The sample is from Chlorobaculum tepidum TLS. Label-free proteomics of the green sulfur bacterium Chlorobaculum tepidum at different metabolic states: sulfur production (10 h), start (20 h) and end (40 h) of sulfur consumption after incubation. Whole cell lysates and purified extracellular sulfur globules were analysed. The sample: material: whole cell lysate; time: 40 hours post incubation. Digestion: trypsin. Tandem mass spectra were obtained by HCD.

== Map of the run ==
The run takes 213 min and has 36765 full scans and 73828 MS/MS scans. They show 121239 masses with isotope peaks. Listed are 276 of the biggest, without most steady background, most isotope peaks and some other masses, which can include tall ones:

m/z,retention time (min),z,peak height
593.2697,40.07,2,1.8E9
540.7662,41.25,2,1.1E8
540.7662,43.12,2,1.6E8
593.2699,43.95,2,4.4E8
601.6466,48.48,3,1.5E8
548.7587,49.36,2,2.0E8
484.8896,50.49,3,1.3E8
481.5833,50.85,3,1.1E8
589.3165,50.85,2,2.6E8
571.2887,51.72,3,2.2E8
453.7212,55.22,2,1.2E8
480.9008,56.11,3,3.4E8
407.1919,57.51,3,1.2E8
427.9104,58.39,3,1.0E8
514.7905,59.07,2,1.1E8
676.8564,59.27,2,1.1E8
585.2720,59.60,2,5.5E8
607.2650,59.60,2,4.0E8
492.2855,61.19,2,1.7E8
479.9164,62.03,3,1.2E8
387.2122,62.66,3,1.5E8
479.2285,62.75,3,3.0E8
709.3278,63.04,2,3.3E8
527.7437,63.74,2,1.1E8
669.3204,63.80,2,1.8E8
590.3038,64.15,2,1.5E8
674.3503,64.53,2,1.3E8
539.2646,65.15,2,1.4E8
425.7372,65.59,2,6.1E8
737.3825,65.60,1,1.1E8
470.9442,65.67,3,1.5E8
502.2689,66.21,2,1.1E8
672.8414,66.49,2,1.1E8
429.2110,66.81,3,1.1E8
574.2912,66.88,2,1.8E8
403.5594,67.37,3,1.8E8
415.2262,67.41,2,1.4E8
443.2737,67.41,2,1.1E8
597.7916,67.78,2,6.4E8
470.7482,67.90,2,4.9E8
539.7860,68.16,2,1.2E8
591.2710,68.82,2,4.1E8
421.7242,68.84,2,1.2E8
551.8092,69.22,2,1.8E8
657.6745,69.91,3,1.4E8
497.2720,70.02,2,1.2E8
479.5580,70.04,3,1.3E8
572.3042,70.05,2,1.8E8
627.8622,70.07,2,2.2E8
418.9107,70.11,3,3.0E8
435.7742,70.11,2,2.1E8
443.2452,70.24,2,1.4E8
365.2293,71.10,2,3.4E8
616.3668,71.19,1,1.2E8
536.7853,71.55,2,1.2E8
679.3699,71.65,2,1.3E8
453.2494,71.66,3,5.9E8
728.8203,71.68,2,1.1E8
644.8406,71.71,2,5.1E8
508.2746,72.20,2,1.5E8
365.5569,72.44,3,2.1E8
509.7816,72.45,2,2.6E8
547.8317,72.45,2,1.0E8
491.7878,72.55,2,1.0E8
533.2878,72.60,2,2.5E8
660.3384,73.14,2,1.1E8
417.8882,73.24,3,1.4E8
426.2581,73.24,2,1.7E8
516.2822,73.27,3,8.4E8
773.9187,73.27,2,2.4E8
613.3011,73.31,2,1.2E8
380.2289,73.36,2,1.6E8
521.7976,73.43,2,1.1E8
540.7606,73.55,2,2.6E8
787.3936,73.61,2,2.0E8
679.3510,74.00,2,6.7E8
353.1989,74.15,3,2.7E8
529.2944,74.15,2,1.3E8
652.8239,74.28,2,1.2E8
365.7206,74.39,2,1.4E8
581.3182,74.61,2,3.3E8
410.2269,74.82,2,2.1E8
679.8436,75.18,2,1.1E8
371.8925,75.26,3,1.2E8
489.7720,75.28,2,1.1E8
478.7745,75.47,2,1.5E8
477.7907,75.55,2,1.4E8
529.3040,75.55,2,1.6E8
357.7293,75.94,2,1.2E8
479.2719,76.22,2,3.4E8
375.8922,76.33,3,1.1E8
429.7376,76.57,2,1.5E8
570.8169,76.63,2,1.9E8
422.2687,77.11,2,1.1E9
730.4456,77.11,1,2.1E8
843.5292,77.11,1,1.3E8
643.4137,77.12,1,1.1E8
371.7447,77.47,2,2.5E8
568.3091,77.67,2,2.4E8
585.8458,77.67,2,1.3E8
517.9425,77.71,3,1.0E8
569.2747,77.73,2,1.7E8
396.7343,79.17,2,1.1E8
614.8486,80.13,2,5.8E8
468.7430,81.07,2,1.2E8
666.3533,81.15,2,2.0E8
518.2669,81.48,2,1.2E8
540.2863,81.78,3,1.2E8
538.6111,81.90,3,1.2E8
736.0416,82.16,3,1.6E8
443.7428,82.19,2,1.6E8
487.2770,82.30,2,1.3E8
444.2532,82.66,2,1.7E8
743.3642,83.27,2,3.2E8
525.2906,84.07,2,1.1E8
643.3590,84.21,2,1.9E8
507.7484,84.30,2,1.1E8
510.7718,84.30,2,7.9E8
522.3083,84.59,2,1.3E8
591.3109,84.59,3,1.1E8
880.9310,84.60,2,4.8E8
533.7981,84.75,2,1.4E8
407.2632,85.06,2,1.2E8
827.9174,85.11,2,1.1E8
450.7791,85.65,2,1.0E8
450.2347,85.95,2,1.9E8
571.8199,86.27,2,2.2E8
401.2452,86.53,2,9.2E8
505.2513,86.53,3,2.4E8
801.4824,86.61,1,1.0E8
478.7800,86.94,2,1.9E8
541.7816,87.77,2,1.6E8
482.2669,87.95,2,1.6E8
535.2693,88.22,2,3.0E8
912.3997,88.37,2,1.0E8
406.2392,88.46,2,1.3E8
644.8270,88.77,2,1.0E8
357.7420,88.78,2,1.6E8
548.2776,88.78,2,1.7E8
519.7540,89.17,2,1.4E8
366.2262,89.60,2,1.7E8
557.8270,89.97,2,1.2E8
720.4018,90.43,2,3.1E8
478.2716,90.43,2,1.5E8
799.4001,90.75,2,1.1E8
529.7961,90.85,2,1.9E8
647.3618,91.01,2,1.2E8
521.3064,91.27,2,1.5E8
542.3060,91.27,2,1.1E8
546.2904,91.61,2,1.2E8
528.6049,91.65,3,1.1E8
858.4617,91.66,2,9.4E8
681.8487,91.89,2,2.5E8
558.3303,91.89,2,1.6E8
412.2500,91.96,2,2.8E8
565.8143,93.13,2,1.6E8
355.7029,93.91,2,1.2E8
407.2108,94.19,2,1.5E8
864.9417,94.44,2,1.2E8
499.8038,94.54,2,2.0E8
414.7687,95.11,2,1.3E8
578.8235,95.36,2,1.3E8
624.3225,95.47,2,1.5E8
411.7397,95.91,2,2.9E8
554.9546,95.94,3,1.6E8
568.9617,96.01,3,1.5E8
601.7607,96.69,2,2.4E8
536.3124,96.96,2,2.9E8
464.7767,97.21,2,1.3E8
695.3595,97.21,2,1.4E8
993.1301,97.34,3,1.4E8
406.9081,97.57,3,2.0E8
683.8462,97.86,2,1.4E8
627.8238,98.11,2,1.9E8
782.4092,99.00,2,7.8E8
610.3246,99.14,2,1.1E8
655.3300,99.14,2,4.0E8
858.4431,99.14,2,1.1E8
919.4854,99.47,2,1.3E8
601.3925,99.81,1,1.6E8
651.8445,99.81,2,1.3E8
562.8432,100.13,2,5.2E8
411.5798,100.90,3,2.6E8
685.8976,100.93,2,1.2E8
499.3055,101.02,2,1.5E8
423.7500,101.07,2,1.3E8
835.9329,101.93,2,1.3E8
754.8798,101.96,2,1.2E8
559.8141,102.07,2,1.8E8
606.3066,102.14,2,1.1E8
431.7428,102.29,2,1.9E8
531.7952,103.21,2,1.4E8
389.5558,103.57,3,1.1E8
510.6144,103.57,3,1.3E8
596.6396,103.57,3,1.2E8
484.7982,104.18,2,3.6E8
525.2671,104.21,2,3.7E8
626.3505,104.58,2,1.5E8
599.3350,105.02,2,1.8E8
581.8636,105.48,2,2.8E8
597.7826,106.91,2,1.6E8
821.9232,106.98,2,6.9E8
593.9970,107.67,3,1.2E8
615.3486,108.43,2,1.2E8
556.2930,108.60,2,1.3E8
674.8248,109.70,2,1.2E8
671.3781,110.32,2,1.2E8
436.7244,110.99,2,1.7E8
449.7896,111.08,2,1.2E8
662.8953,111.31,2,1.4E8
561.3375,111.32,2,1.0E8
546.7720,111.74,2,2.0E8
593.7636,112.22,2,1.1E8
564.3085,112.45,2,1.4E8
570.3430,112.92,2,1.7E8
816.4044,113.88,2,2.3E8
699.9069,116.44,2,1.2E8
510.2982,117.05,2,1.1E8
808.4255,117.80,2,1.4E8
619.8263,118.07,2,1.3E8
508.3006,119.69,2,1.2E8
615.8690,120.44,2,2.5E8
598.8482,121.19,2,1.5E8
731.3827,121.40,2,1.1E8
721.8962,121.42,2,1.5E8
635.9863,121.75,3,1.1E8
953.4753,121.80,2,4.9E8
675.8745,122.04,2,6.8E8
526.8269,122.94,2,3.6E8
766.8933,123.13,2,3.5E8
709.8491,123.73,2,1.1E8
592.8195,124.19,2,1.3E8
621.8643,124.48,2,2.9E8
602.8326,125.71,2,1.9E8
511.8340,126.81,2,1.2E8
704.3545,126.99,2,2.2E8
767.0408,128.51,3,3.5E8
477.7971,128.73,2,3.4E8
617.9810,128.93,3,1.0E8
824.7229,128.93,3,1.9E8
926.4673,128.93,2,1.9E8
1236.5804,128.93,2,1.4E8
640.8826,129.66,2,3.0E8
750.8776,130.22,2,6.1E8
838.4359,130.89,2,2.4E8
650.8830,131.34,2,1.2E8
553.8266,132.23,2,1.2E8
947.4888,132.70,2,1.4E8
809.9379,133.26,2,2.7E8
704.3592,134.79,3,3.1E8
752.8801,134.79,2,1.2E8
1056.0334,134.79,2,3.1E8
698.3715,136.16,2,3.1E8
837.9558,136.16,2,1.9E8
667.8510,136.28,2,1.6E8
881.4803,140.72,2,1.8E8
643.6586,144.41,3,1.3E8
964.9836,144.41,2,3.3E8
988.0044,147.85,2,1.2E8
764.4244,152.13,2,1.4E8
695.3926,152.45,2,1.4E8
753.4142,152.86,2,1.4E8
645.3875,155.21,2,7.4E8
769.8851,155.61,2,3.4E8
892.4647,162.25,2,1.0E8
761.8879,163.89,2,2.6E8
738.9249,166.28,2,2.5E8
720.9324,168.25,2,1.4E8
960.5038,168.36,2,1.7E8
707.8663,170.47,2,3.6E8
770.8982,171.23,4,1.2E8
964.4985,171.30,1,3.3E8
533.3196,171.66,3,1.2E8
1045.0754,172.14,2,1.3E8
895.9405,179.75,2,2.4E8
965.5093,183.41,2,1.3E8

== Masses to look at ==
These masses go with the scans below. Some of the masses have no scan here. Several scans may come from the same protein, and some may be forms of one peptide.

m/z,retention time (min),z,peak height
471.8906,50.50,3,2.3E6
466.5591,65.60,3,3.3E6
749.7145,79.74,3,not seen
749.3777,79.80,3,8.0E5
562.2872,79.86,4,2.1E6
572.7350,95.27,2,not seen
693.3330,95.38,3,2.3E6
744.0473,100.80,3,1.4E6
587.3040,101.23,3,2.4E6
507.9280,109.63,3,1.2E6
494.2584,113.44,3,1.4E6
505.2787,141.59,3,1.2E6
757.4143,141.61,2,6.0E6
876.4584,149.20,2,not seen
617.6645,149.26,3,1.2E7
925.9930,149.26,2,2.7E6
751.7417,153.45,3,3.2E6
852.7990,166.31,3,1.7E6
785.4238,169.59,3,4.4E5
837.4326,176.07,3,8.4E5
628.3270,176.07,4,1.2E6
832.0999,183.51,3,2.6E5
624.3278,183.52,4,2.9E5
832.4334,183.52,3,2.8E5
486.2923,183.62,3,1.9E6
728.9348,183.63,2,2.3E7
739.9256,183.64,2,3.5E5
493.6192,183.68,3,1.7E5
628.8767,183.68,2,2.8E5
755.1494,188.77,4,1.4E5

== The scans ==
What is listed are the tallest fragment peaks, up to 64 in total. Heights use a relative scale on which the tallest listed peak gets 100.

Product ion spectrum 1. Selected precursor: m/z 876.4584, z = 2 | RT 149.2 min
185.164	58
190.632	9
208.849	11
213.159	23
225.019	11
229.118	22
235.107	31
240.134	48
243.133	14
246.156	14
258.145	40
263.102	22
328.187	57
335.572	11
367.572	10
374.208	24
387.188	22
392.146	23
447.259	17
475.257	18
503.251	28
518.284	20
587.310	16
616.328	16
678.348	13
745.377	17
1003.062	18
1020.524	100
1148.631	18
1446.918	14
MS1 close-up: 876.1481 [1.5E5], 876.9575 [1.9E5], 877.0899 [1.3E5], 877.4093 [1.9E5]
Rank 1: VLDFEKPLYELEEK
Conf.: 90%
Protein: Acetyl-coenzyme A carboxylase carboxyl transferase subunit alpha (accA, Q8KG09)
Fragment ions: 1020.524 = y8 | 185.164 = a2 | 328.187 = b3 | 258.145 = y2-H2O | 235.107 = internal DF-CO | 503.251 = internal PLYE | 374.208 = internal PLY | 213.159 = b2 | 392.146 = internal DFE | 387.188 = y3-H2O | 229.118 = internal LD | 263.102 = internal DF | 518.284 = y4 | 1148.631 = y9 | 475.257 = b4 | 447.259 = a4 | 745.377 = internal PLYELE | 243.133 = internal EL

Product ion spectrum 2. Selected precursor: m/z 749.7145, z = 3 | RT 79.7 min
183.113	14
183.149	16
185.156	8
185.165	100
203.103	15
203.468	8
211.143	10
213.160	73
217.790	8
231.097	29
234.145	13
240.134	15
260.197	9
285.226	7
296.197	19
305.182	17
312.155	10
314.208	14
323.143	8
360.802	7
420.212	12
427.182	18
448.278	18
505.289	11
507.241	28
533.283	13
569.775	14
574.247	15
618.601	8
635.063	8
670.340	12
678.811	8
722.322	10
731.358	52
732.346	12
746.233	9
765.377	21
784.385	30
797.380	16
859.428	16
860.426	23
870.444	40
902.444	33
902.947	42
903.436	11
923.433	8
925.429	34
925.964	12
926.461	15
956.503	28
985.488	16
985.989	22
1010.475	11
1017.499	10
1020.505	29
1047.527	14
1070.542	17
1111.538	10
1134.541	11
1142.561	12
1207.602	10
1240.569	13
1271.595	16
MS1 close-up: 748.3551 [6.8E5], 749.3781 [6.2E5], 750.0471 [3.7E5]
Rank 1: IVTEPLGGAHHNPEQM[Oxidation]ASTLK via the M+1 peak
Conf.: 95%
Protein: Acetyl-coenzyme A carboxylase carboxyl transferase subunit alpha (accA, Q8KG09)
Fragment ions: 185.165 = a2 | 213.160 = b2 | 731.358 = y13-H2O 2+ | 902.947 = y17 2+ M+1 | 870.444 = y17-CH4SO 2+ | 902.444 = y17 2+ | 1020.505 = y9 | 956.503 = y9-CH4SO | 985.989 = y19-CH4SO 2+ M+1 | 765.377 = y15-CH4SO 2+ | 296.197 = b3-H2O | 448.278 = y4 | 1070.542 = y10-CH4SO | 1271.595 = y11 | 985.488 = y19-CH4SO 2+ | 797.380 = y15 2+ | 314.208 = b3 | 533.283 = internal PLGGAH | 1134.541 = y10 | 1207.602 = y11-CH4SO | 1017.499 = y19 2+ | 260.197 = y2

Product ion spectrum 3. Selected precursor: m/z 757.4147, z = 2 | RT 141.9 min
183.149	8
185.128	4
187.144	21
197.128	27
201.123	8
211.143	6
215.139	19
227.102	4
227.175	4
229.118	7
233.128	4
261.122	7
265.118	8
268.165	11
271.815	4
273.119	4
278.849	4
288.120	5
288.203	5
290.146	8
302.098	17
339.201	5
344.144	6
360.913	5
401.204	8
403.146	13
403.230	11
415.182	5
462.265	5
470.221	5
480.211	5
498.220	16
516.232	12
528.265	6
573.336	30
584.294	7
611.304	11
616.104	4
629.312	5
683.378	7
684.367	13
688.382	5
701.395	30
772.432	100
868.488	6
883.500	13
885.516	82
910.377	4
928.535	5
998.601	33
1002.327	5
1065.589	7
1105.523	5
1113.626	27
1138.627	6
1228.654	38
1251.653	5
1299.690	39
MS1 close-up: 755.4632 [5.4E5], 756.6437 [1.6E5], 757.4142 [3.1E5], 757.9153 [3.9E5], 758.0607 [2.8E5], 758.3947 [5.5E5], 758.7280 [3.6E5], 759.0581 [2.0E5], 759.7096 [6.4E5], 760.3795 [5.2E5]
Rank 1: LTADDLLAQGIIDR
Conf.: 99%
Protein: Acetyl-coenzyme A carboxylase carboxyl transferase subunit alpha (accA, Q8KG09)
Fragment ions: 772.432 = y7 | 885.516 = y8 | 1299.690 = y12 | 1228.654 = y11 | 998.601 = y9 | 701.395 = y6 | 573.336 = y5 | 197.128 = b2-H2O | 1113.626 = y10 | 187.144 = a2 | 215.139 = b2 | 302.098 = internal ADD | 498.220 = b5-H2O | 684.367 = y6-NH3 | 403.146 = internal TADD | 516.232 = b5 | 611.304 = b6-H2O | 403.230 = y3 | 268.165 = b3-H2O | 201.123 = internal DL-CO | 401.204 = b4 | 290.146 = y2 | 229.118 = internal DL | 683.378 = y6-H2O | 344.144 = internal DDL | 868.488 = y8-NH3 | 288.120 = internal TAD | 415.182 = internal ADDL | 629.312 = b6 | 185.128 = internal LA | 273.119 = y2-NH3 | 227.175 = internal LL

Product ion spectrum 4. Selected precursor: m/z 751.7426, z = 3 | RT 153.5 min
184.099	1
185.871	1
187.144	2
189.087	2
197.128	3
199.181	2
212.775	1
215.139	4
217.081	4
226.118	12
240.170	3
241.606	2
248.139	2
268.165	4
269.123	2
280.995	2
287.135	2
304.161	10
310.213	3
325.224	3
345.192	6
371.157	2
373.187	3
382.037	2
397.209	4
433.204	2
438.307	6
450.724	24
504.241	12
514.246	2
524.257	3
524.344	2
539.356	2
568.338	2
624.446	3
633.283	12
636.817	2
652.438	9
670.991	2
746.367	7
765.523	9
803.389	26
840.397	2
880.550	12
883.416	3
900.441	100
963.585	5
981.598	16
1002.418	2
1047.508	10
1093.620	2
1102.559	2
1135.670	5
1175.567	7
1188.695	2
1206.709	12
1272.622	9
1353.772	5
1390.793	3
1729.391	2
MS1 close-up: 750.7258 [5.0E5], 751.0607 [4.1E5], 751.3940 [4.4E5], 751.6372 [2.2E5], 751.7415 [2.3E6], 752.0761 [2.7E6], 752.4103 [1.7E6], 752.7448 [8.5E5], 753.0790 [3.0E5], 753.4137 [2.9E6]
Rank 1: KPVITLIDTPGAFPGIEAEER
Conf.: 99%
Protein: Acetyl-coenzyme A carboxylase carboxyl transferase subunit alpha (accA, Q8KG09)
Fragment ions: 900.441 = y8 | 803.389 = y7 | 450.724 = y8 2+ | 981.598 = b9 | 226.118 = internal PGA | 633.283 = y5 | 1206.709 = b12 | 880.550 = b8 | 504.241 = y4 | 1047.508 = y9 | 304.161 = y2 | 1272.622 = y12 | 765.523 = b7 | 652.438 = b6 | 746.367 = y6 | 1175.567 = y11 | 438.307 = b4 | 1135.670 = b11 | 1353.772 = b13 | 963.585 = b9-H2O | 217.081 = internal DT | 397.209 = internal PGIE | 215.139 = internal IT | 268.165 = internal PGI | 325.224 = b3 | 373.187 = internal PGAF | 883.416 = y8-NH3 | 310.213 = internal PVI | 197.128 = internal PV | 524.257 = y9 2+ | 624.446 = a6 | 636.817 = y12 2+ | 187.144 = internal IT-CO | 287.135 = y2-NH3 | 433.204 = y3 | 539.356 = b5 | 189.087 = internal DT-CO | 524.344 = internal PVITL | 1188.695 = b12-H2O | 568.338 = b11 2+ | 371.157 = internal DTPG

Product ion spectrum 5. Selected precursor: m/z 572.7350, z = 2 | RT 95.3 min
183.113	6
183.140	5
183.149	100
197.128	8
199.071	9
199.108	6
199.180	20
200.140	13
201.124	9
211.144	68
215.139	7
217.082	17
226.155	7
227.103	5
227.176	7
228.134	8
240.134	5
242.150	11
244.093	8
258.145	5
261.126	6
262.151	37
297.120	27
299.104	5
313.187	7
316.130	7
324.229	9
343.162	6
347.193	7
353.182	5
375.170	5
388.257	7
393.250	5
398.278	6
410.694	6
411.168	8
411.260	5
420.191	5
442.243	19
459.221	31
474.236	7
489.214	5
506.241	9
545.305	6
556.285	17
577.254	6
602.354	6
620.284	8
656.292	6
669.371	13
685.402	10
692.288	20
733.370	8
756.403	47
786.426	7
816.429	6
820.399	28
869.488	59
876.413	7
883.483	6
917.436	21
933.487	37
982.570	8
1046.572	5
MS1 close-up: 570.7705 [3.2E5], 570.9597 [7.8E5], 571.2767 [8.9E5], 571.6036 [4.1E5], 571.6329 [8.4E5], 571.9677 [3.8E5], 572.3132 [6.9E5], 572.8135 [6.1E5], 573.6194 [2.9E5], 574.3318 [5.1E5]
Rank 1: FSGM[Oxidation]GVWEES
Conf.: 60%
Protein: Acetyl-coenzyme A carboxylase carboxyl transferase subunit alpha (accA, Q8KG09), if the peptide is right
Fragment ions: 217.082 = y2-H2O | 577.254 = b6-H2O

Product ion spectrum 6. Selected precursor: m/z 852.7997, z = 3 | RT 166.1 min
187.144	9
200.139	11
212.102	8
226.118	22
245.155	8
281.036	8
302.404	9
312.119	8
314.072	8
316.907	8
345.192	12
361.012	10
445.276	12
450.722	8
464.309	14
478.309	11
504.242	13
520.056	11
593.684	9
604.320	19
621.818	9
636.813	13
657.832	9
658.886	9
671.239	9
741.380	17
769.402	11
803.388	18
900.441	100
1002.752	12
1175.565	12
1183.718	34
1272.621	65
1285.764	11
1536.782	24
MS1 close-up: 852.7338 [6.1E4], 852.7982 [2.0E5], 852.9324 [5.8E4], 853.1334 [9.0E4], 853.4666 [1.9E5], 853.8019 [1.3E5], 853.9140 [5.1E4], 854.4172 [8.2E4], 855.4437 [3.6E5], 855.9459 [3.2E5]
Relative to scan 4, this peptide measures about 303.17 Da heavier. Shared peaks include that scan's y4, y7, y8, y8 2+, y11, y12 and y12 2+. Shifted by that mass: scan 4's b8 to 1183.718 (b10 here).
Rank 1: FRKPVITLIDTPGAFPGIEAEER
Conf.: 90%
Protein: Acetyl-coenzyme A carboxylase carboxyl transferase subunit alpha (accA, Q8KG09)
Fragment ions: 900.441 = y8 | 1272.621 = y12 | 1183.718 = b10 | 226.118 = internal PGA | 803.388 = y7 | 504.242 = y4 | 636.813 = y12 2+ | 1175.565 = y11 | 478.309 = b8 2+ | 450.722 = y8 2+

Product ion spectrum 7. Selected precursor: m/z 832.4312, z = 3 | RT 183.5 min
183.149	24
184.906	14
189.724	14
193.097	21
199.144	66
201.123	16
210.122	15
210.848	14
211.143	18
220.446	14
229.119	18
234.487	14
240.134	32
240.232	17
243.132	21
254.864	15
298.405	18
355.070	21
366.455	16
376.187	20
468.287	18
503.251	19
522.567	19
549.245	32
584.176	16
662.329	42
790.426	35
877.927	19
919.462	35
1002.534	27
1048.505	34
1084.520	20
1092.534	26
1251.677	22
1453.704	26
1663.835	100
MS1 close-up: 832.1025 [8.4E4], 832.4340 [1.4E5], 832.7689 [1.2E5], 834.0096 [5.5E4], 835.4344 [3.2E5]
Rank 1: VVLDFEKPLYELEEKLNEMR via the M+1 peak
Conf.: 90%
Protein: Acetyl-coenzyme A carboxylase carboxyl transferase subunit alpha (accA, Q8KG09)
Fragment ions: 1663.835 = y13 | 199.144 = b2 | 662.329 = y5 | 790.426 = y6 | 919.462 = y7 | 1048.505 = y8 | 549.245 = y4 | 1453.704 = y11 | 183.149 = internal PL-CO | 243.132 = internal EL | 376.187 = internal LDF | 503.251 = internal PLYE | 211.143 = internal PL | 229.119 = internal LD | 201.123 = internal LD-CO

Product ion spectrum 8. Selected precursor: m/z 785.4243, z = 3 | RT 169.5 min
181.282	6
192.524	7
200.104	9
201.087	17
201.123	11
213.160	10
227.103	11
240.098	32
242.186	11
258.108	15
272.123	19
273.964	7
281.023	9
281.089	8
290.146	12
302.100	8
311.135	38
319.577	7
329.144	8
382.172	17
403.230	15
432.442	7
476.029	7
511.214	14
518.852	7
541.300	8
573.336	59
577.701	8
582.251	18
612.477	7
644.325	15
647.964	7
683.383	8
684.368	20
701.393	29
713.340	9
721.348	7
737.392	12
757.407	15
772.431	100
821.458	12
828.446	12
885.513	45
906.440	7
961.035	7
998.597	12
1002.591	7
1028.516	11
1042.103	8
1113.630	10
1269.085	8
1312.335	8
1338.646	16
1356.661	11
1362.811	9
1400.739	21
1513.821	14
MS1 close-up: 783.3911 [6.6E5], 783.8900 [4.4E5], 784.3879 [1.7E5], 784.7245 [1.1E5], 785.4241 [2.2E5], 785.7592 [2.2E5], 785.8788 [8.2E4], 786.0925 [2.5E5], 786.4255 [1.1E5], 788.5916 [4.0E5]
Against scan 3, this peptide measures about 840.44 Da heavier. The peaks in common include that scan's y2, y3, y5, y6, y7, y8, y9 and y10. Shifted by that mass: scan 3's b5 to 1356.661 (b13 here).
Rank 1: EQAAEALKLTADDLLAQGIIDR
Conf.: 99%
Protein: Acetyl-coenzyme A carboxylase carboxyl transferase subunit alpha (accA, Q8KG09)
Fragment ions: 772.431 = y7 | 573.336 = y5 | 885.513 = y8 | 311.135 = b3-H2O | 240.098 = b2-H2O | 701.393 = y6 | 1400.739 = y13 | 684.368 = y6-NH3 | 272.123 = internal AAE | 582.251 = b6-H2O | 382.172 = b4-H2O | 201.087 = internal AE | 1338.646 = b13-H2O | 258.108 = b2 | 403.230 = y3 | 757.407 = y14 2+ | 511.214 = b5-H2O | 1513.821 = y14 | 998.597 = y9 | 821.458 = y15 2+ | 290.146 = y2 | 242.186 = internal LK | 1356.661 = b13 | 1113.630 = y10 | 713.340 = b7 | 200.104 = internal QA | 329.144 = b3 | 683.383 = y6-H2O | 302.100 = internal ADD

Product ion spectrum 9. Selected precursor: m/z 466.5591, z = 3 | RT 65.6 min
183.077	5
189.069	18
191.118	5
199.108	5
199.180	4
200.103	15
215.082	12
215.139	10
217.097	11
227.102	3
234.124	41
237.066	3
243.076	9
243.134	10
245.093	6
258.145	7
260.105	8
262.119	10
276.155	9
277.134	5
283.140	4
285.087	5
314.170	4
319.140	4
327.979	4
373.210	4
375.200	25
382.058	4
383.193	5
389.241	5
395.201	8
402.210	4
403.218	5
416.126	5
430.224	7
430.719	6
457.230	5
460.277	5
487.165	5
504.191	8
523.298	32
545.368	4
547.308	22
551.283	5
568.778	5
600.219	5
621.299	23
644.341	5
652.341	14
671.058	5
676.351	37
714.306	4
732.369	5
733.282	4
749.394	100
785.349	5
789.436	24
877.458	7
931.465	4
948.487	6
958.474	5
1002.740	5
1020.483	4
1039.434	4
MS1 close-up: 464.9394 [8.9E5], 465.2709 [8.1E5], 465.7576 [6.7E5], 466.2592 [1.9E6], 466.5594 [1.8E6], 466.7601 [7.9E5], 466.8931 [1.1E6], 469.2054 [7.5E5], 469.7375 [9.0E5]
Rank 1: NFGMAQPEGYRK
Conf.: 99%
Protein: Acetyl-coenzyme A carboxylase carboxyl transferase subunit alpha (accA, Q8KG09)
Fragment ions: 749.394 = y6 | 234.124 = a2 | 523.298 = y4 | 375.200 = y6 2+ | 189.069 = internal GM | 200.103 = internal AQ | 652.341 = y5 | 262.119 = b2 | 504.191 = b5-NH3 | 260.105 = internal GMA | 877.458 = y7 | 430.224 = y7-H2O 2+ | 948.487 = y8 | 430.719 = y7-NH3 2+ | 245.093 = b2-NH3 | 199.108 = internal PE-CO | 732.369 = y6-NH3 | 568.778 = y10 2+ | 931.465 = y8-NH3 | 319.140 = b3 | 227.102 = internal PE
Probable second peptide in the scan: AAIESALEK, charge 2, m/z 466.26; its peaks: 276.155 = y2 | 389.241 = y3 | 460.277 = y4 | 547.308 = y5 | 676.351 = y6 | 789.436 = y7

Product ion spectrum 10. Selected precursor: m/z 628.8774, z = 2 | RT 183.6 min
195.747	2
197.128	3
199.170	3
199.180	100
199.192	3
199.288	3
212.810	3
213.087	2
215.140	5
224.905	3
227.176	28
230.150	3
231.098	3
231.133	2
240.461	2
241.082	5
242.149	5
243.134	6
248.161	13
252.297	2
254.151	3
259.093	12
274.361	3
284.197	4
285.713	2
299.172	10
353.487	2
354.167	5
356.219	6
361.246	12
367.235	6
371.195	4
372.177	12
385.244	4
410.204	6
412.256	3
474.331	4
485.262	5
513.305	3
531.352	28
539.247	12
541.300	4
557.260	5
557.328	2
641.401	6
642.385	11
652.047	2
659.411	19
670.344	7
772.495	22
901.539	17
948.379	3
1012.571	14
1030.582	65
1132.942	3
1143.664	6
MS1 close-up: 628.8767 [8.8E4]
Rank 1: LIEELQGLLTK
Conf.: 99%
Protein: Acetyl-coenzyme A carboxylase carboxyl transferase subunit alpha (accA, Q8KG09)
Fragment ions: 199.180 = a2 | 1030.582 = y9 | 227.176 = b2 | 531.352 = y5 | 772.495 = y7 | 659.411 = y6 | 901.539 = y8 | 1012.571 = y9-H2O | 248.161 = y2 | 361.246 = y3 | 372.177 = internal IEE | 259.093 = internal EE | 642.385 = y6-NH3 | 299.172 = internal LQG | 243.134 = internal IE | 356.219 = b3 | 1143.664 = y10 | 641.401 = y6-H2O | 242.149 = internal LQ | 215.140 = internal LT | 485.262 = b4 | 241.082 = internal EE-H2O | 354.167 = internal IEE-H2O | 284.197 = internal GLL | 474.331 = y4 | 385.244 = internal GLLT | 371.195 = internal ELQ | 230.150 = y2-H2O | 197.128 = internal LT-H2O | 412.256 = internal LQGL | 231.098 = internal EE-CO | 231.133 = y2-NH3

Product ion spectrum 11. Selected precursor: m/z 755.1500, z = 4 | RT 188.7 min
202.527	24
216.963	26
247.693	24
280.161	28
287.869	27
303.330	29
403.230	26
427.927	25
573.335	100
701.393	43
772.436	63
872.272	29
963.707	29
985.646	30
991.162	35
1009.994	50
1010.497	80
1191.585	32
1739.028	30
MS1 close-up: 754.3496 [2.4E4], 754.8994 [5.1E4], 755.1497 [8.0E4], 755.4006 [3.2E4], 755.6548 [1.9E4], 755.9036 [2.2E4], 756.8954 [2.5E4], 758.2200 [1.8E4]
Rank 1: SWNFKEQAAEALKLTADDLLAQGIIDR via the M+1 peak
Conf.: 60%
Protein: Acetyl-coenzyme A carboxylase carboxyl transferase subunit alpha (accA, Q8KG09), if the peptide is right
Fragment ions: 573.335 = y5 | 1010.497 = b18 2+ M+1 | 772.436 = y7 | 1009.994 = b18 2+ | 701.393 = y6 | 403.230 = y3

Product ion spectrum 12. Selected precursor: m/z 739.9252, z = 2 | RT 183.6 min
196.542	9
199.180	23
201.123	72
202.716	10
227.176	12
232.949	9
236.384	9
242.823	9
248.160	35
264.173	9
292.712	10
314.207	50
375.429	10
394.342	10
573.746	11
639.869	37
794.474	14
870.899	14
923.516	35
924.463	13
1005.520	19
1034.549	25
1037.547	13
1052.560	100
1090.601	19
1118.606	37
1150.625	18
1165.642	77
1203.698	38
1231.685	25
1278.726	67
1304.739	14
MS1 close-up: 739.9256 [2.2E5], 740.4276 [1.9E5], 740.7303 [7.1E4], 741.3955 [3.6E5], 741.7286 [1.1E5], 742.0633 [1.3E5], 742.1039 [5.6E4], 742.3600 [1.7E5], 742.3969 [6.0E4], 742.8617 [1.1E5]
Rank 1: SILIEELQGLLTK with a sodium ion in place of a proton (+21.982 Da) (unlocalised)
Conf.: 90%
Protein: Acetyl-coenzyme A carboxylase carboxyl transferase subunit alpha (accA, Q8KG09)
Fragment ions: 1052.560 = y9 | 1165.642 = y10 | 201.123 = b2 | 1278.726 = y11 | 314.207 = b3 | 1203.698 = a11 | 639.869 = y11 2+ | 1118.606 = b10 | 923.516 = y8 | 248.160 = y2 | 1034.549 = y9-H2O | 1231.685 = b11 | 199.180 = internal IL-CO | 1005.520 = b9 | 227.176 = internal IL

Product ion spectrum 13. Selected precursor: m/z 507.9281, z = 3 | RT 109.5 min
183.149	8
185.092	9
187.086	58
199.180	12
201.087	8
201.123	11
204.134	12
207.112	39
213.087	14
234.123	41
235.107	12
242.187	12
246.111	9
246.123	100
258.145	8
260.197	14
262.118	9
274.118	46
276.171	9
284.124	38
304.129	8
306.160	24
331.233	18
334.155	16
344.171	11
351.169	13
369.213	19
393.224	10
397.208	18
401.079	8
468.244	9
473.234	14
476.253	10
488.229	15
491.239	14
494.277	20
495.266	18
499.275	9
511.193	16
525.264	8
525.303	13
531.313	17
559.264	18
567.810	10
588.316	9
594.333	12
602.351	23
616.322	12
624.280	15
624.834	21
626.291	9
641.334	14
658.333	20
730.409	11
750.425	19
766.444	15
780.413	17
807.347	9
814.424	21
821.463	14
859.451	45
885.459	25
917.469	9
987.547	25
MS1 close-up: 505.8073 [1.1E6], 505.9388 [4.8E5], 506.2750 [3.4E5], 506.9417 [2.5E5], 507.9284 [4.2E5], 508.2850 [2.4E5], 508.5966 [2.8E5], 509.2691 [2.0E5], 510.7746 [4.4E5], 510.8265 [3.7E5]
Rank 1: SWNFKEQAAEALK
Conf.: 99%
Protein: Acetyl-coenzyme A carboxylase carboxyl transferase subunit alpha (accA, Q8KG09)
Fragment ions: 246.123 = a2 | 274.118 = b2 | 859.451 = y8 | 987.547 = y9 | 602.351 = y6 | 624.834 = y11 2+ | 494.277 = y9 2+ | 331.233 = y3 | 531.313 = y5 | 260.197 = y2 | 616.322 = y11-NH3 2+ | 730.409 = y7 | 567.810 = y10 2+
Probable second peptide in the scan: KLPADIAGVVAHGM[Oxidation]K, charge 3, m/z 508.29; its peaks: 242.187 = b2 | 351.169 = y3 | 488.229 = y4 | 525.303 = b5 | 559.264 = y5 | 658.333 = y6 | 766.444 = b8 | 814.424 = y8 | 885.459 = y9

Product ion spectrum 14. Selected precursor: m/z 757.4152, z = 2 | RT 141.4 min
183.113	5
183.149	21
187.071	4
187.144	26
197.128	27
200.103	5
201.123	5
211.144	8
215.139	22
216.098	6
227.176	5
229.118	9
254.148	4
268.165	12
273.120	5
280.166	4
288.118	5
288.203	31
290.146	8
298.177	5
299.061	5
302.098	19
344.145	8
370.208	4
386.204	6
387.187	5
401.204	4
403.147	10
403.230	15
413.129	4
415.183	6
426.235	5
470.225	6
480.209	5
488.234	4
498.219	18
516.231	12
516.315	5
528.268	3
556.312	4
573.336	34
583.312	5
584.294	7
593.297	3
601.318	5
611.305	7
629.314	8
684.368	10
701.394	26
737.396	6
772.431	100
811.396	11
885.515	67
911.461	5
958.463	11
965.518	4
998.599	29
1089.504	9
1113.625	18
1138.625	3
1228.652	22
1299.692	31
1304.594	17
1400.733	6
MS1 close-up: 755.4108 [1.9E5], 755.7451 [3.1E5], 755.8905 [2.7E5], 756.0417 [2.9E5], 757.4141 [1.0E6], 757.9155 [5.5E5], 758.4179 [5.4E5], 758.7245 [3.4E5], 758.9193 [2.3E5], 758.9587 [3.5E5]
The same precursor as scan 3. Shared peaks include scan 3's y5, y6, y7, y8, y9, y10, y11 and y12.
Rank 1: LTADDLLAQGIIDR
Conf.: 99%
Protein: Acetyl-coenzyme A carboxylase carboxyl transferase subunit alpha (accA, Q8KG09)
Fragment ions: 772.431 = y7 | 885.515 = y8 | 573.336 = y5 | 1299.692 = y12 | 998.599 = y9 | 197.128 = b2-H2O | 187.144 = a2 | 701.394 = y6 | 1228.652 = y11 | 215.139 = b2 | 302.098 = internal ADD | 498.219 = b5-H2O | 1113.625 = y10 | 403.230 = y3 | 516.231 = b5 | 268.165 = b3-H2O | 684.368 = y6-NH3 | 403.147 = internal TADD | 229.118 = internal DL | 344.145 = internal DDL | 290.146 = y2 | 629.314 = b6 | 611.305 = b6-H2O | 386.204 = y3-NH3 | 1400.733 = y13 | 415.183 = internal ADDL | 516.315 = y4 | 227.176 = internal LL | 201.123 = internal DL-CO | 200.103 = internal AQ | 601.318 = a6 | 273.120 = y2-NH3 | 288.118 = internal TAD | 370.208 = internal LAQG | 187.071 = internal AD | 488.234 = a5 | 401.204 = b4 | 556.312 = y5-NH3

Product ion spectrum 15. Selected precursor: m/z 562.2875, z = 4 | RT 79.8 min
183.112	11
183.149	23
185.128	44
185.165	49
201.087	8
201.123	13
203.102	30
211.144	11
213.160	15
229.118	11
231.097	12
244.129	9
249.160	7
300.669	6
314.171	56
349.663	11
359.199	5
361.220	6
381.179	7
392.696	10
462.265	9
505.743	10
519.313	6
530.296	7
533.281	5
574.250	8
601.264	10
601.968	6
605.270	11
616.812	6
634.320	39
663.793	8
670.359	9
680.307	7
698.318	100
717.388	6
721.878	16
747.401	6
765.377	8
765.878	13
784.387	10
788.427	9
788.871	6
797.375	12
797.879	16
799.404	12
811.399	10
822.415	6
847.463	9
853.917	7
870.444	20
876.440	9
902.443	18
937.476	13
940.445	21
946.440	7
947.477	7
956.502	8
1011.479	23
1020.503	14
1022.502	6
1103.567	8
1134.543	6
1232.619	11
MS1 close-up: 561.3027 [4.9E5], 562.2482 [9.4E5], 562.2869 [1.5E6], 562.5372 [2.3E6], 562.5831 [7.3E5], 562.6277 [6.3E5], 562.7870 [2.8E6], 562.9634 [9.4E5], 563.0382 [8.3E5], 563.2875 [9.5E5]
Rank 1: IVTEPLGGAHHNPEQM[Oxidation]ASTLK
Conf.: 90%
Protein: Acetyl-coenzyme A carboxylase carboxyl transferase subunit alpha (accA, Q8KG09)
Fragment ions: 185.165 = a2 | 870.444 = y17-CH4SO 2+ | 902.443 = y17 2+ | 797.879 = y15 2+ M+1 | 213.160 = b2 | 1020.503 = y9 | 765.878 = y15-CH4SO 2+ M+1 | 797.375 = y15 2+ | 765.377 = y15-CH4SO 2+ | 956.502 = y9-CH4SO | 853.917 = y16 2+ | 519.313 = y5 | 601.968 = y17 3+ | 1134.543 = y10
Probable second peptide in the scan: IAELPGYSM[Oxidation]K, charge 2, m/z 562.79; its peaks: 185.128 = b2 | 314.171 = b3 | 381.179 = y3 | 601.264 = y5 | 698.318 = y6 | 811.399 = y7 | 940.445 = y8 | 1011.479 = y9

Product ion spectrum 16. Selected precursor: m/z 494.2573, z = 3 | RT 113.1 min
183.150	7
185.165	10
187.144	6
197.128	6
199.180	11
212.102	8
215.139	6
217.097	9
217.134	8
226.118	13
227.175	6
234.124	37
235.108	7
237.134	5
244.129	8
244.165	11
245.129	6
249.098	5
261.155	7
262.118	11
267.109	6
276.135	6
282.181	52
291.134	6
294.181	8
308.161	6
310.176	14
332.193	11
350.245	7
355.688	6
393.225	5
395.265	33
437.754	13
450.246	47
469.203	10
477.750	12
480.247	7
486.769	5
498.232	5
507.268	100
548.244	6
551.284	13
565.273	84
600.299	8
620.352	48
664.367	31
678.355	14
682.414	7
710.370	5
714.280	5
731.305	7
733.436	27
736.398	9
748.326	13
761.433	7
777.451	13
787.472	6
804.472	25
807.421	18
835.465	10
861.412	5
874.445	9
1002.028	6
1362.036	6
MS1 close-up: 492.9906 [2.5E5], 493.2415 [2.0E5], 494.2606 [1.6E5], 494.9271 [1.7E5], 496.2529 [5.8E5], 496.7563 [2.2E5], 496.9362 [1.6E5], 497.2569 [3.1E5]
Rank 1: NFGDDKAIIGGFAR
Conf.: 99%
Protein: Acetyl-coenzyme A carboxylase carboxyl transferase subunit alpha (accA, Q8KG09)
Fragment ions: 507.268 = y5 | 620.352 = y6 | 450.246 = y4 | 234.124 = a2 | 733.436 = y7 | 804.472 = y8 | 748.326 = b7 | 262.118 = b2 | 731.305 = b7-NH3 | 276.135 = internal GFA | 861.412 = b8 | 393.225 = y3
Probable second peptide in the scan: NPLLADAFK, charge 2, m/z 494.78; its peaks: 212.102 = b2 | 294.181 = y2 | 480.247 = y4 | 551.284 = y5 | 664.367 = y6 | 777.451 = y7

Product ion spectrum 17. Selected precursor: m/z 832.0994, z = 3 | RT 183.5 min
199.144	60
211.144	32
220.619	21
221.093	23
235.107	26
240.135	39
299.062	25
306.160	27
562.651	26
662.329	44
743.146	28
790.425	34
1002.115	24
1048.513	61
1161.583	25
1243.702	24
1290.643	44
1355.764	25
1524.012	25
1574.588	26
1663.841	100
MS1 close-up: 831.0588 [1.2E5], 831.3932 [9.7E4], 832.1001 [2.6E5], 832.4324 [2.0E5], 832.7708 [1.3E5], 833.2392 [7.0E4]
Rank 1: VVLDFEKPLYELEEKLNEMR
Conf.: 90%
Protein: Acetyl-coenzyme A carboxylase carboxyl transferase subunit alpha (accA, Q8KG09)
Fragment ions: 1663.841 = y13 | 1048.513 = y8 | 199.144 = b2 | 1290.643 = y10 | 662.329 = y5 | 790.425 = y6 | 211.144 = internal PL | 306.160 = y2 | 1161.583 = y9

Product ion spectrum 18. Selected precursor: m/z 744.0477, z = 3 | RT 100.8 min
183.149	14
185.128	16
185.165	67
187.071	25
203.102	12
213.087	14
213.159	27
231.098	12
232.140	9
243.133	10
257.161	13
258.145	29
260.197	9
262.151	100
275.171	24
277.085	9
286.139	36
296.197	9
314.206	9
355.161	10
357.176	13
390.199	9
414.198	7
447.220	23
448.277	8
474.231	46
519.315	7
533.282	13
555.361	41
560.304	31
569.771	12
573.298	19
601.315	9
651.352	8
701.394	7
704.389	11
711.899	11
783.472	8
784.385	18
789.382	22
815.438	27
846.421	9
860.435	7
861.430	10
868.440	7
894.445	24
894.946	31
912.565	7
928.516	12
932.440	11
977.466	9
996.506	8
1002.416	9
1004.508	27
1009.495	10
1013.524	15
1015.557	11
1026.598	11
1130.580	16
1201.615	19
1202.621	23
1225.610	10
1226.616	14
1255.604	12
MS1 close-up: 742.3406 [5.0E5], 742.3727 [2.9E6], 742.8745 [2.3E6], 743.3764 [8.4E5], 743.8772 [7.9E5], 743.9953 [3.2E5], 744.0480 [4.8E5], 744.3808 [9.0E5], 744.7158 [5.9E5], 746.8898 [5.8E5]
Compared with scan 15, this peptide measures about 16.00 Da lighter. The peaks in common include that scan's b2 and y5. Shifted by that mass, divided by the ion's charge: scan 15's y9 to 1004.508, y15 2+ to 789.382, y17 2+ to 894.445.
Rank 1: IVTEPLGGAHHNPEQMASTLK
Conf.: 90%
Protein: Acetyl-coenzyme A carboxylase carboxyl transferase subunit alpha (accA, Q8KG09)
Fragment ions: 185.165 = a2 | 894.946 = y17 2+ M+1 | 213.159 = b2 | 1004.508 = y9 | 894.445 = y17 2+ | 789.382 = y15 2+ | 1226.616 = b12 | 533.282 = internal PLGGAH | 1255.604 = y11 | 355.161 = internal PEQ | 1009.495 = y19 2+ | 314.206 = b3 | 977.466 = b19-NH3 2+ | 260.197 = y2 | 296.197 = b3-H2O | 448.277 = y4 | 519.315 = y5

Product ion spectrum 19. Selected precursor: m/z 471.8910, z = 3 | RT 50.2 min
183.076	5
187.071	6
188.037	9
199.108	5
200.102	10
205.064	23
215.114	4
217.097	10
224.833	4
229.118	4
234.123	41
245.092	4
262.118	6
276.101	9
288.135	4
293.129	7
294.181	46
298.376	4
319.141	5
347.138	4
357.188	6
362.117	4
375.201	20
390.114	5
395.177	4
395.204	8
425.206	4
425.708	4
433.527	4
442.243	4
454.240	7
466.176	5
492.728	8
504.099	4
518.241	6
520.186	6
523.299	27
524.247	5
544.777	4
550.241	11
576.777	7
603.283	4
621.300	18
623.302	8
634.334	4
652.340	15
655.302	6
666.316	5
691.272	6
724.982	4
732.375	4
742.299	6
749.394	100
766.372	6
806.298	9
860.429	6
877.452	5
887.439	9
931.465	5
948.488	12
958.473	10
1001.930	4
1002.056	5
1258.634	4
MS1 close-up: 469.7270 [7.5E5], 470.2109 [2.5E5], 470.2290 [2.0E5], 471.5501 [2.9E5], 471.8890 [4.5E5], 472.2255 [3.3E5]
Compared with scan 9, this peptide measures about 16.00 Da heavier. The peaks in common include scan 9's b2, b3, y4, y5, y6, y6 2+, y7 and y8. Moved by the same mass, divided by the ion's charge: scan 9's y10 2+ to 576.777.
Rank 1: NFGM[Oxidation]AQPEGYRK
Conf.: 99%
Protein: Acetyl-coenzyme A carboxylase carboxyl transferase subunit alpha (accA, Q8KG09)
Fragment ions: 749.394 = y6 | 234.123 = a2 | 523.299 = y4 | 205.064 = internal GM[Oxidation] | 375.201 = y6 2+ | 652.340 = y5 | 948.488 = y8 | 200.102 = internal AQ | 276.101 = internal GM[Oxidation]A | 576.777 = y10 2+ | 860.429 = y7-NH3 | 187.071 = internal EG | 262.118 = b2 | 520.186 = b5-NH3 | 319.141 = b3 | 877.452 = y7 | 931.465 = y8-NH3 | 466.176 = b4 | 245.092 = b2-NH3 | 347.138 = internal M[Oxidation]AQ | 544.777 = y10-CH4SO 2+ | 634.334 = y5-H2O

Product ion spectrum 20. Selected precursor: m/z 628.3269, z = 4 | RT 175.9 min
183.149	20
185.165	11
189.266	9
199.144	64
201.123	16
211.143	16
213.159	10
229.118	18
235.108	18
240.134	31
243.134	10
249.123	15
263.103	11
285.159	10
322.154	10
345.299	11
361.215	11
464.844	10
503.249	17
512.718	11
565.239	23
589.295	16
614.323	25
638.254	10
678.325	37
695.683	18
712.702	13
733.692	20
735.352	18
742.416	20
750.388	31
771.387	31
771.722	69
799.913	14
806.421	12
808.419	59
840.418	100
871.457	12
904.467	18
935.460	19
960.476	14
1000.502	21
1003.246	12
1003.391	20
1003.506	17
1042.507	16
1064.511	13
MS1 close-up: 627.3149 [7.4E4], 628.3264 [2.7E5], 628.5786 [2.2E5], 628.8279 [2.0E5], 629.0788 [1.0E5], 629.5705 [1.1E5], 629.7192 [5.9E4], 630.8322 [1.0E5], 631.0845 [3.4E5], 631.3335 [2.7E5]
Relative to scan 17, this peptide measures about 16.00 Da heavier. Recurring here: scan 17's b2. Shifted by that mass: scan 17's y2 to 322.154, y5 to 678.325, y6 to 806.421, y8 to 1064.511.
Rank 1: VVLDFEKPLYELEEKLNEM[Oxidation]R
Conf.: 99%
Protein: Acetyl-coenzyme A carboxylase carboxyl transferase subunit alpha (accA, Q8KG09)
Fragment ions: 840.418 = y13 2+ | 771.722 = y18 3+ M+1 | 199.144 = b2 | 808.419 = y13-CH4SO 2+ | 678.325 = y5 | 771.387 = y18 3+ | 614.323 = y5-CH4SO | 565.239 = y4 | 1000.502 = y8-CH4SO | 742.416 = y6-CH4SO | 183.149 = internal PL-CO | 733.692 = y17 3+ | 935.460 = y7 | 235.108 = internal DF-CO | 735.352 = y11 2+ | 904.467 = y14 2+ | 229.118 = internal LD | 503.249 = internal PLYE | 211.143 = internal PL | 201.123 = internal LD-CO | 589.295 = y9 2+ | 960.476 = y15-NH3 2+ | 1064.511 = y8 | 871.457 = y7-CH4SO | 806.421 = y6 | 263.103 = internal DF | 185.165 = internal VL-CO | 322.154 = y2 | 213.159 = internal VL | 243.134 = internal EL

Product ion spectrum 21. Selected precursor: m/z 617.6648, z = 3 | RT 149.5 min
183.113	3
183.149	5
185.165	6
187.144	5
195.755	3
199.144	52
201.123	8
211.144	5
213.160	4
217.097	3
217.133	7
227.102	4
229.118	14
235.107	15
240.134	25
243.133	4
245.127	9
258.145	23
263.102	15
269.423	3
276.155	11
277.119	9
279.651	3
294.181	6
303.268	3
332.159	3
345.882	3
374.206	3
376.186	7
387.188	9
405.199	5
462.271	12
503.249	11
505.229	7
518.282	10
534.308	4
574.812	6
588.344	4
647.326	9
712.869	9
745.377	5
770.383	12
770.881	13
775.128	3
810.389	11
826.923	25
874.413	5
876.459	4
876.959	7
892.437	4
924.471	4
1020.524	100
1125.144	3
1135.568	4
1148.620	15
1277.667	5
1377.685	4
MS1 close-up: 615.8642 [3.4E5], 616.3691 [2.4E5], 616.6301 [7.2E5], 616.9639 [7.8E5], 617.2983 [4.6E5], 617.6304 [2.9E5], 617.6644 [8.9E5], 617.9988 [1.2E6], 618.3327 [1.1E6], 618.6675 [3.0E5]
Against scan 1, this peptide measures about 99.07 Da heavier. Shared peaks include that scan's y4, y8 and y9.
Rank 1: VVLDFEKPLYELEEK
Conf.: 99%
Protein: Acetyl-coenzyme A carboxylase carboxyl transferase subunit alpha (accA, Q8KG09)
Fragment ions: 1020.524 = y8 | 199.144 = b2 | 826.923 = y13 2+ | 258.145 = y2-H2O | 1148.620 = y9 | 235.107 = internal DF-CO | 263.102 = internal DF | 229.118 = internal LD | 770.881 = y12 2+ M+1 | 770.383 = y12 2+ | 810.389 = y6 | 276.155 = y2 | 503.249 = internal PLYE | 518.282 = y4 | 712.869 = y11 2+ | 277.119 = internal FE | 387.188 = y3-H2O | 647.326 = y5 | 201.123 = internal LD-CO | 505.229 = internal LDFE | 376.186 = internal LDF | 876.959 = y14 2+ M+1 | 185.165 = internal VL-CO | 574.812 = y9 2+ | 745.377 = internal PLYELE | 211.144 = internal PL | 1277.667 = y10 | 405.199 = y3 | 183.149 = internal PL-CO | 876.459 = y14 2+ | 213.160 = internal VL | 243.133 = internal EL | 374.206 = internal PLY

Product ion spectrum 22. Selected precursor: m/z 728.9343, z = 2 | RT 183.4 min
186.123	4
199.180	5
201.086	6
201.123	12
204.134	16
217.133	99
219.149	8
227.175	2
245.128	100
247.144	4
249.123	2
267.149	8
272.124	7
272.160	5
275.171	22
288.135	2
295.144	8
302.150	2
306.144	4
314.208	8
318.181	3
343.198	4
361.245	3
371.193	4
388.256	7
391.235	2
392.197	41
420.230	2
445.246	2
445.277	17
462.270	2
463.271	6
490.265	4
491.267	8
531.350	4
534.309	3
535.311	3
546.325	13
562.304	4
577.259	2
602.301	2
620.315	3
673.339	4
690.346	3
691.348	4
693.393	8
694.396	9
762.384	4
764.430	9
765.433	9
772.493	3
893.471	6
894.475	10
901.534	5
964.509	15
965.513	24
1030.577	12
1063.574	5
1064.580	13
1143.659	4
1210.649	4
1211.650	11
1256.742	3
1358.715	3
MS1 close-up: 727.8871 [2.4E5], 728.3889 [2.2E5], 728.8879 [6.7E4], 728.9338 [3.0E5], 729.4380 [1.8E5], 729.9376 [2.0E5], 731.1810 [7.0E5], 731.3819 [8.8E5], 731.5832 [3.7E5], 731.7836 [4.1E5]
Against scan 12, this peptide measures about 21.98 Da lighter. The peaks in common include scan 12's b2 and b3. Shifted by that mass: scan 12's y8 to 901.534, y9 to 1030.577, y10 to 1143.659, y11 to 1256.742.
Rank 1: SILIEELQGLLTK
Conf.: 90%
Protein: Acetyl-coenzyme A carboxylase carboxyl transferase subunit alpha (accA, Q8KG09)
Fragment ions: 1030.577 = y9 | 201.123 = b2 | 314.208 = b3 | 901.534 = y8 | 1143.659 = y10 | 531.350 = y5 | 1256.742 = y11 | 772.493 = y7 | 361.245 = y3

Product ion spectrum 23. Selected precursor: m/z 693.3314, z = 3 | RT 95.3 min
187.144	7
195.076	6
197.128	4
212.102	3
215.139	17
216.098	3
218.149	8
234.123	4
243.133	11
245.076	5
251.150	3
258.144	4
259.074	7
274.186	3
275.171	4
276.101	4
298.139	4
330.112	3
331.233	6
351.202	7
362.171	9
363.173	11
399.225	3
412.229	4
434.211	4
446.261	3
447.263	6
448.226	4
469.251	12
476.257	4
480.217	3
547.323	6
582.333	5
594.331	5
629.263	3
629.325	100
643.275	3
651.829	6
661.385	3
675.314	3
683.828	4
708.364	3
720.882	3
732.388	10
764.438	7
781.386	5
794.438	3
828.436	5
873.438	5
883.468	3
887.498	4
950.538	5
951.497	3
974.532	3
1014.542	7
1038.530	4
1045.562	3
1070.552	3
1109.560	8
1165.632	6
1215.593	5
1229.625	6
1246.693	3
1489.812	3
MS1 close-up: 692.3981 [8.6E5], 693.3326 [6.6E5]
Rank 1: LEDESAGFSQSVM[Oxidation]VIGHQK
Conf.: 90%
Protein: Acetyl-coenzyme A carboxylase carboxyl transferase subunit alpha (accA, Q8KG09)
Fragment ions: 215.139 = a2 | 469.251 = y4 | 243.133 = b2 | 764.438 = y7-CH4SO | 1014.542 = y9 | 1229.625 = y11 | 1165.632 = y11-CH4SO | 582.333 = y5 | 950.538 = y9-CH4SO | 828.436 = y7 | 412.229 = y3 | 275.171 = y2 | 258.144 = y2-NH3 | 708.364 = y13-H2O 2+
Probable second peptide in the scan: QM[Oxidation]ASGLSM[Oxidation]PVGFK, charge 2, m/z 692.83; its peaks: 276.101 = b2 | 351.202 = y3 | 547.323 = y5 | 781.386 = y7 | 951.497 = y9 | 1038.530 = y10 | 1109.560 = y11

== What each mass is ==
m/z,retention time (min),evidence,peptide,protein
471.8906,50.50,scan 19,NFGM[Oxidation]AQPEGYRK,accA
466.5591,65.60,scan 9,NFGMAQPEGYRK,accA
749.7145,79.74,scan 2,IVTEPLGGAHHNPEQM[Oxidation]ASTLK via the M+1 peak,accA
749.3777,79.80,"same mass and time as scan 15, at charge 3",IVTEPLGGAHHNPEQM[Oxidation]ASTLK,accA
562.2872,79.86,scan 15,IVTEPLGGAHHNPEQM[Oxidation]ASTLK,accA
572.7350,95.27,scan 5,FSGM[Oxidation]GVWEES (uncertain),"accA, if the peptide is right"
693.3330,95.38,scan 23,LEDESAGFSQSVM[Oxidation]VIGHQK,accA
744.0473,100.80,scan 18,IVTEPLGGAHHNPEQMASTLK,accA
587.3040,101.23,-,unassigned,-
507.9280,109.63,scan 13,SWNFKEQAAEALK,accA
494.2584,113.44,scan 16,NFGDDKAIIGGFAR,accA
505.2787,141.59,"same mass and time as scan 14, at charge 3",LTADDLLAQGIIDR,accA
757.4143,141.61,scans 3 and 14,LTADDLLAQGIIDR,accA
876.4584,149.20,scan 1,VLDFEKPLYELEEK,accA
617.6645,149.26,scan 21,VVLDFEKPLYELEEK,accA
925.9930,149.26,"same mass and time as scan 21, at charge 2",VVLDFEKPLYELEEK,accA
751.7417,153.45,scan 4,KPVITLIDTPGAFPGIEAEER,accA
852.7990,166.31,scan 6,FRKPVITLIDTPGAFPGIEAEER,accA
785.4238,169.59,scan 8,EQAAEALKLTADDLLAQGIIDR,accA
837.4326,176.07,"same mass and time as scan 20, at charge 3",VVLDFEKPLYELEEKLNEM[Oxidation]R,accA
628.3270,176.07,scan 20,VVLDFEKPLYELEEKLNEM[Oxidation]R,accA
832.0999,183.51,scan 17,VVLDFEKPLYELEEKLNEMR,accA
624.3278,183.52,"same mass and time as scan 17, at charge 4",VVLDFEKPLYELEEKLNEMR,accA
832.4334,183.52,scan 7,VVLDFEKPLYELEEKLNEMR via the M+1 peak,accA
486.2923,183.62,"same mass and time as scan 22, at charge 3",SILIEELQGLLTK,accA
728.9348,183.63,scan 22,SILIEELQGLLTK,accA
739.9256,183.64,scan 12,"SILIEELQGLLTK and a sodium ion in place of a proton (+21.982 Da), position not fixed by the fragments",accA
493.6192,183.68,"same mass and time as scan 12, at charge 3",SILIEELQGLLTK + a sodium ion in place of a proton (+21.982 Da) (site open),accA
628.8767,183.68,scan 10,LIEELQGLLTK,accA
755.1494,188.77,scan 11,SWNFKEQAAEALKLTADDLLAQGIIDR via the M+1 peak (uncertain),"accA, if the peptide is right"

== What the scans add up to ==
- Scans 1, 2, 3, 4, 6, 7, 8, 9, 10, 12, 13, 14, 15, 16, 17, 18, 19, 20, 21, 22 and 23: 14 peptides of Acetyl-coenzyme A carboxylase carboxyl transferase subunit alpha (accA, Q8KG09). These scans cover residues 5-24, 100-132, 143-154, 165-187 and 252-312 of its 334 residues. Scans 5 and 11 may belong here too.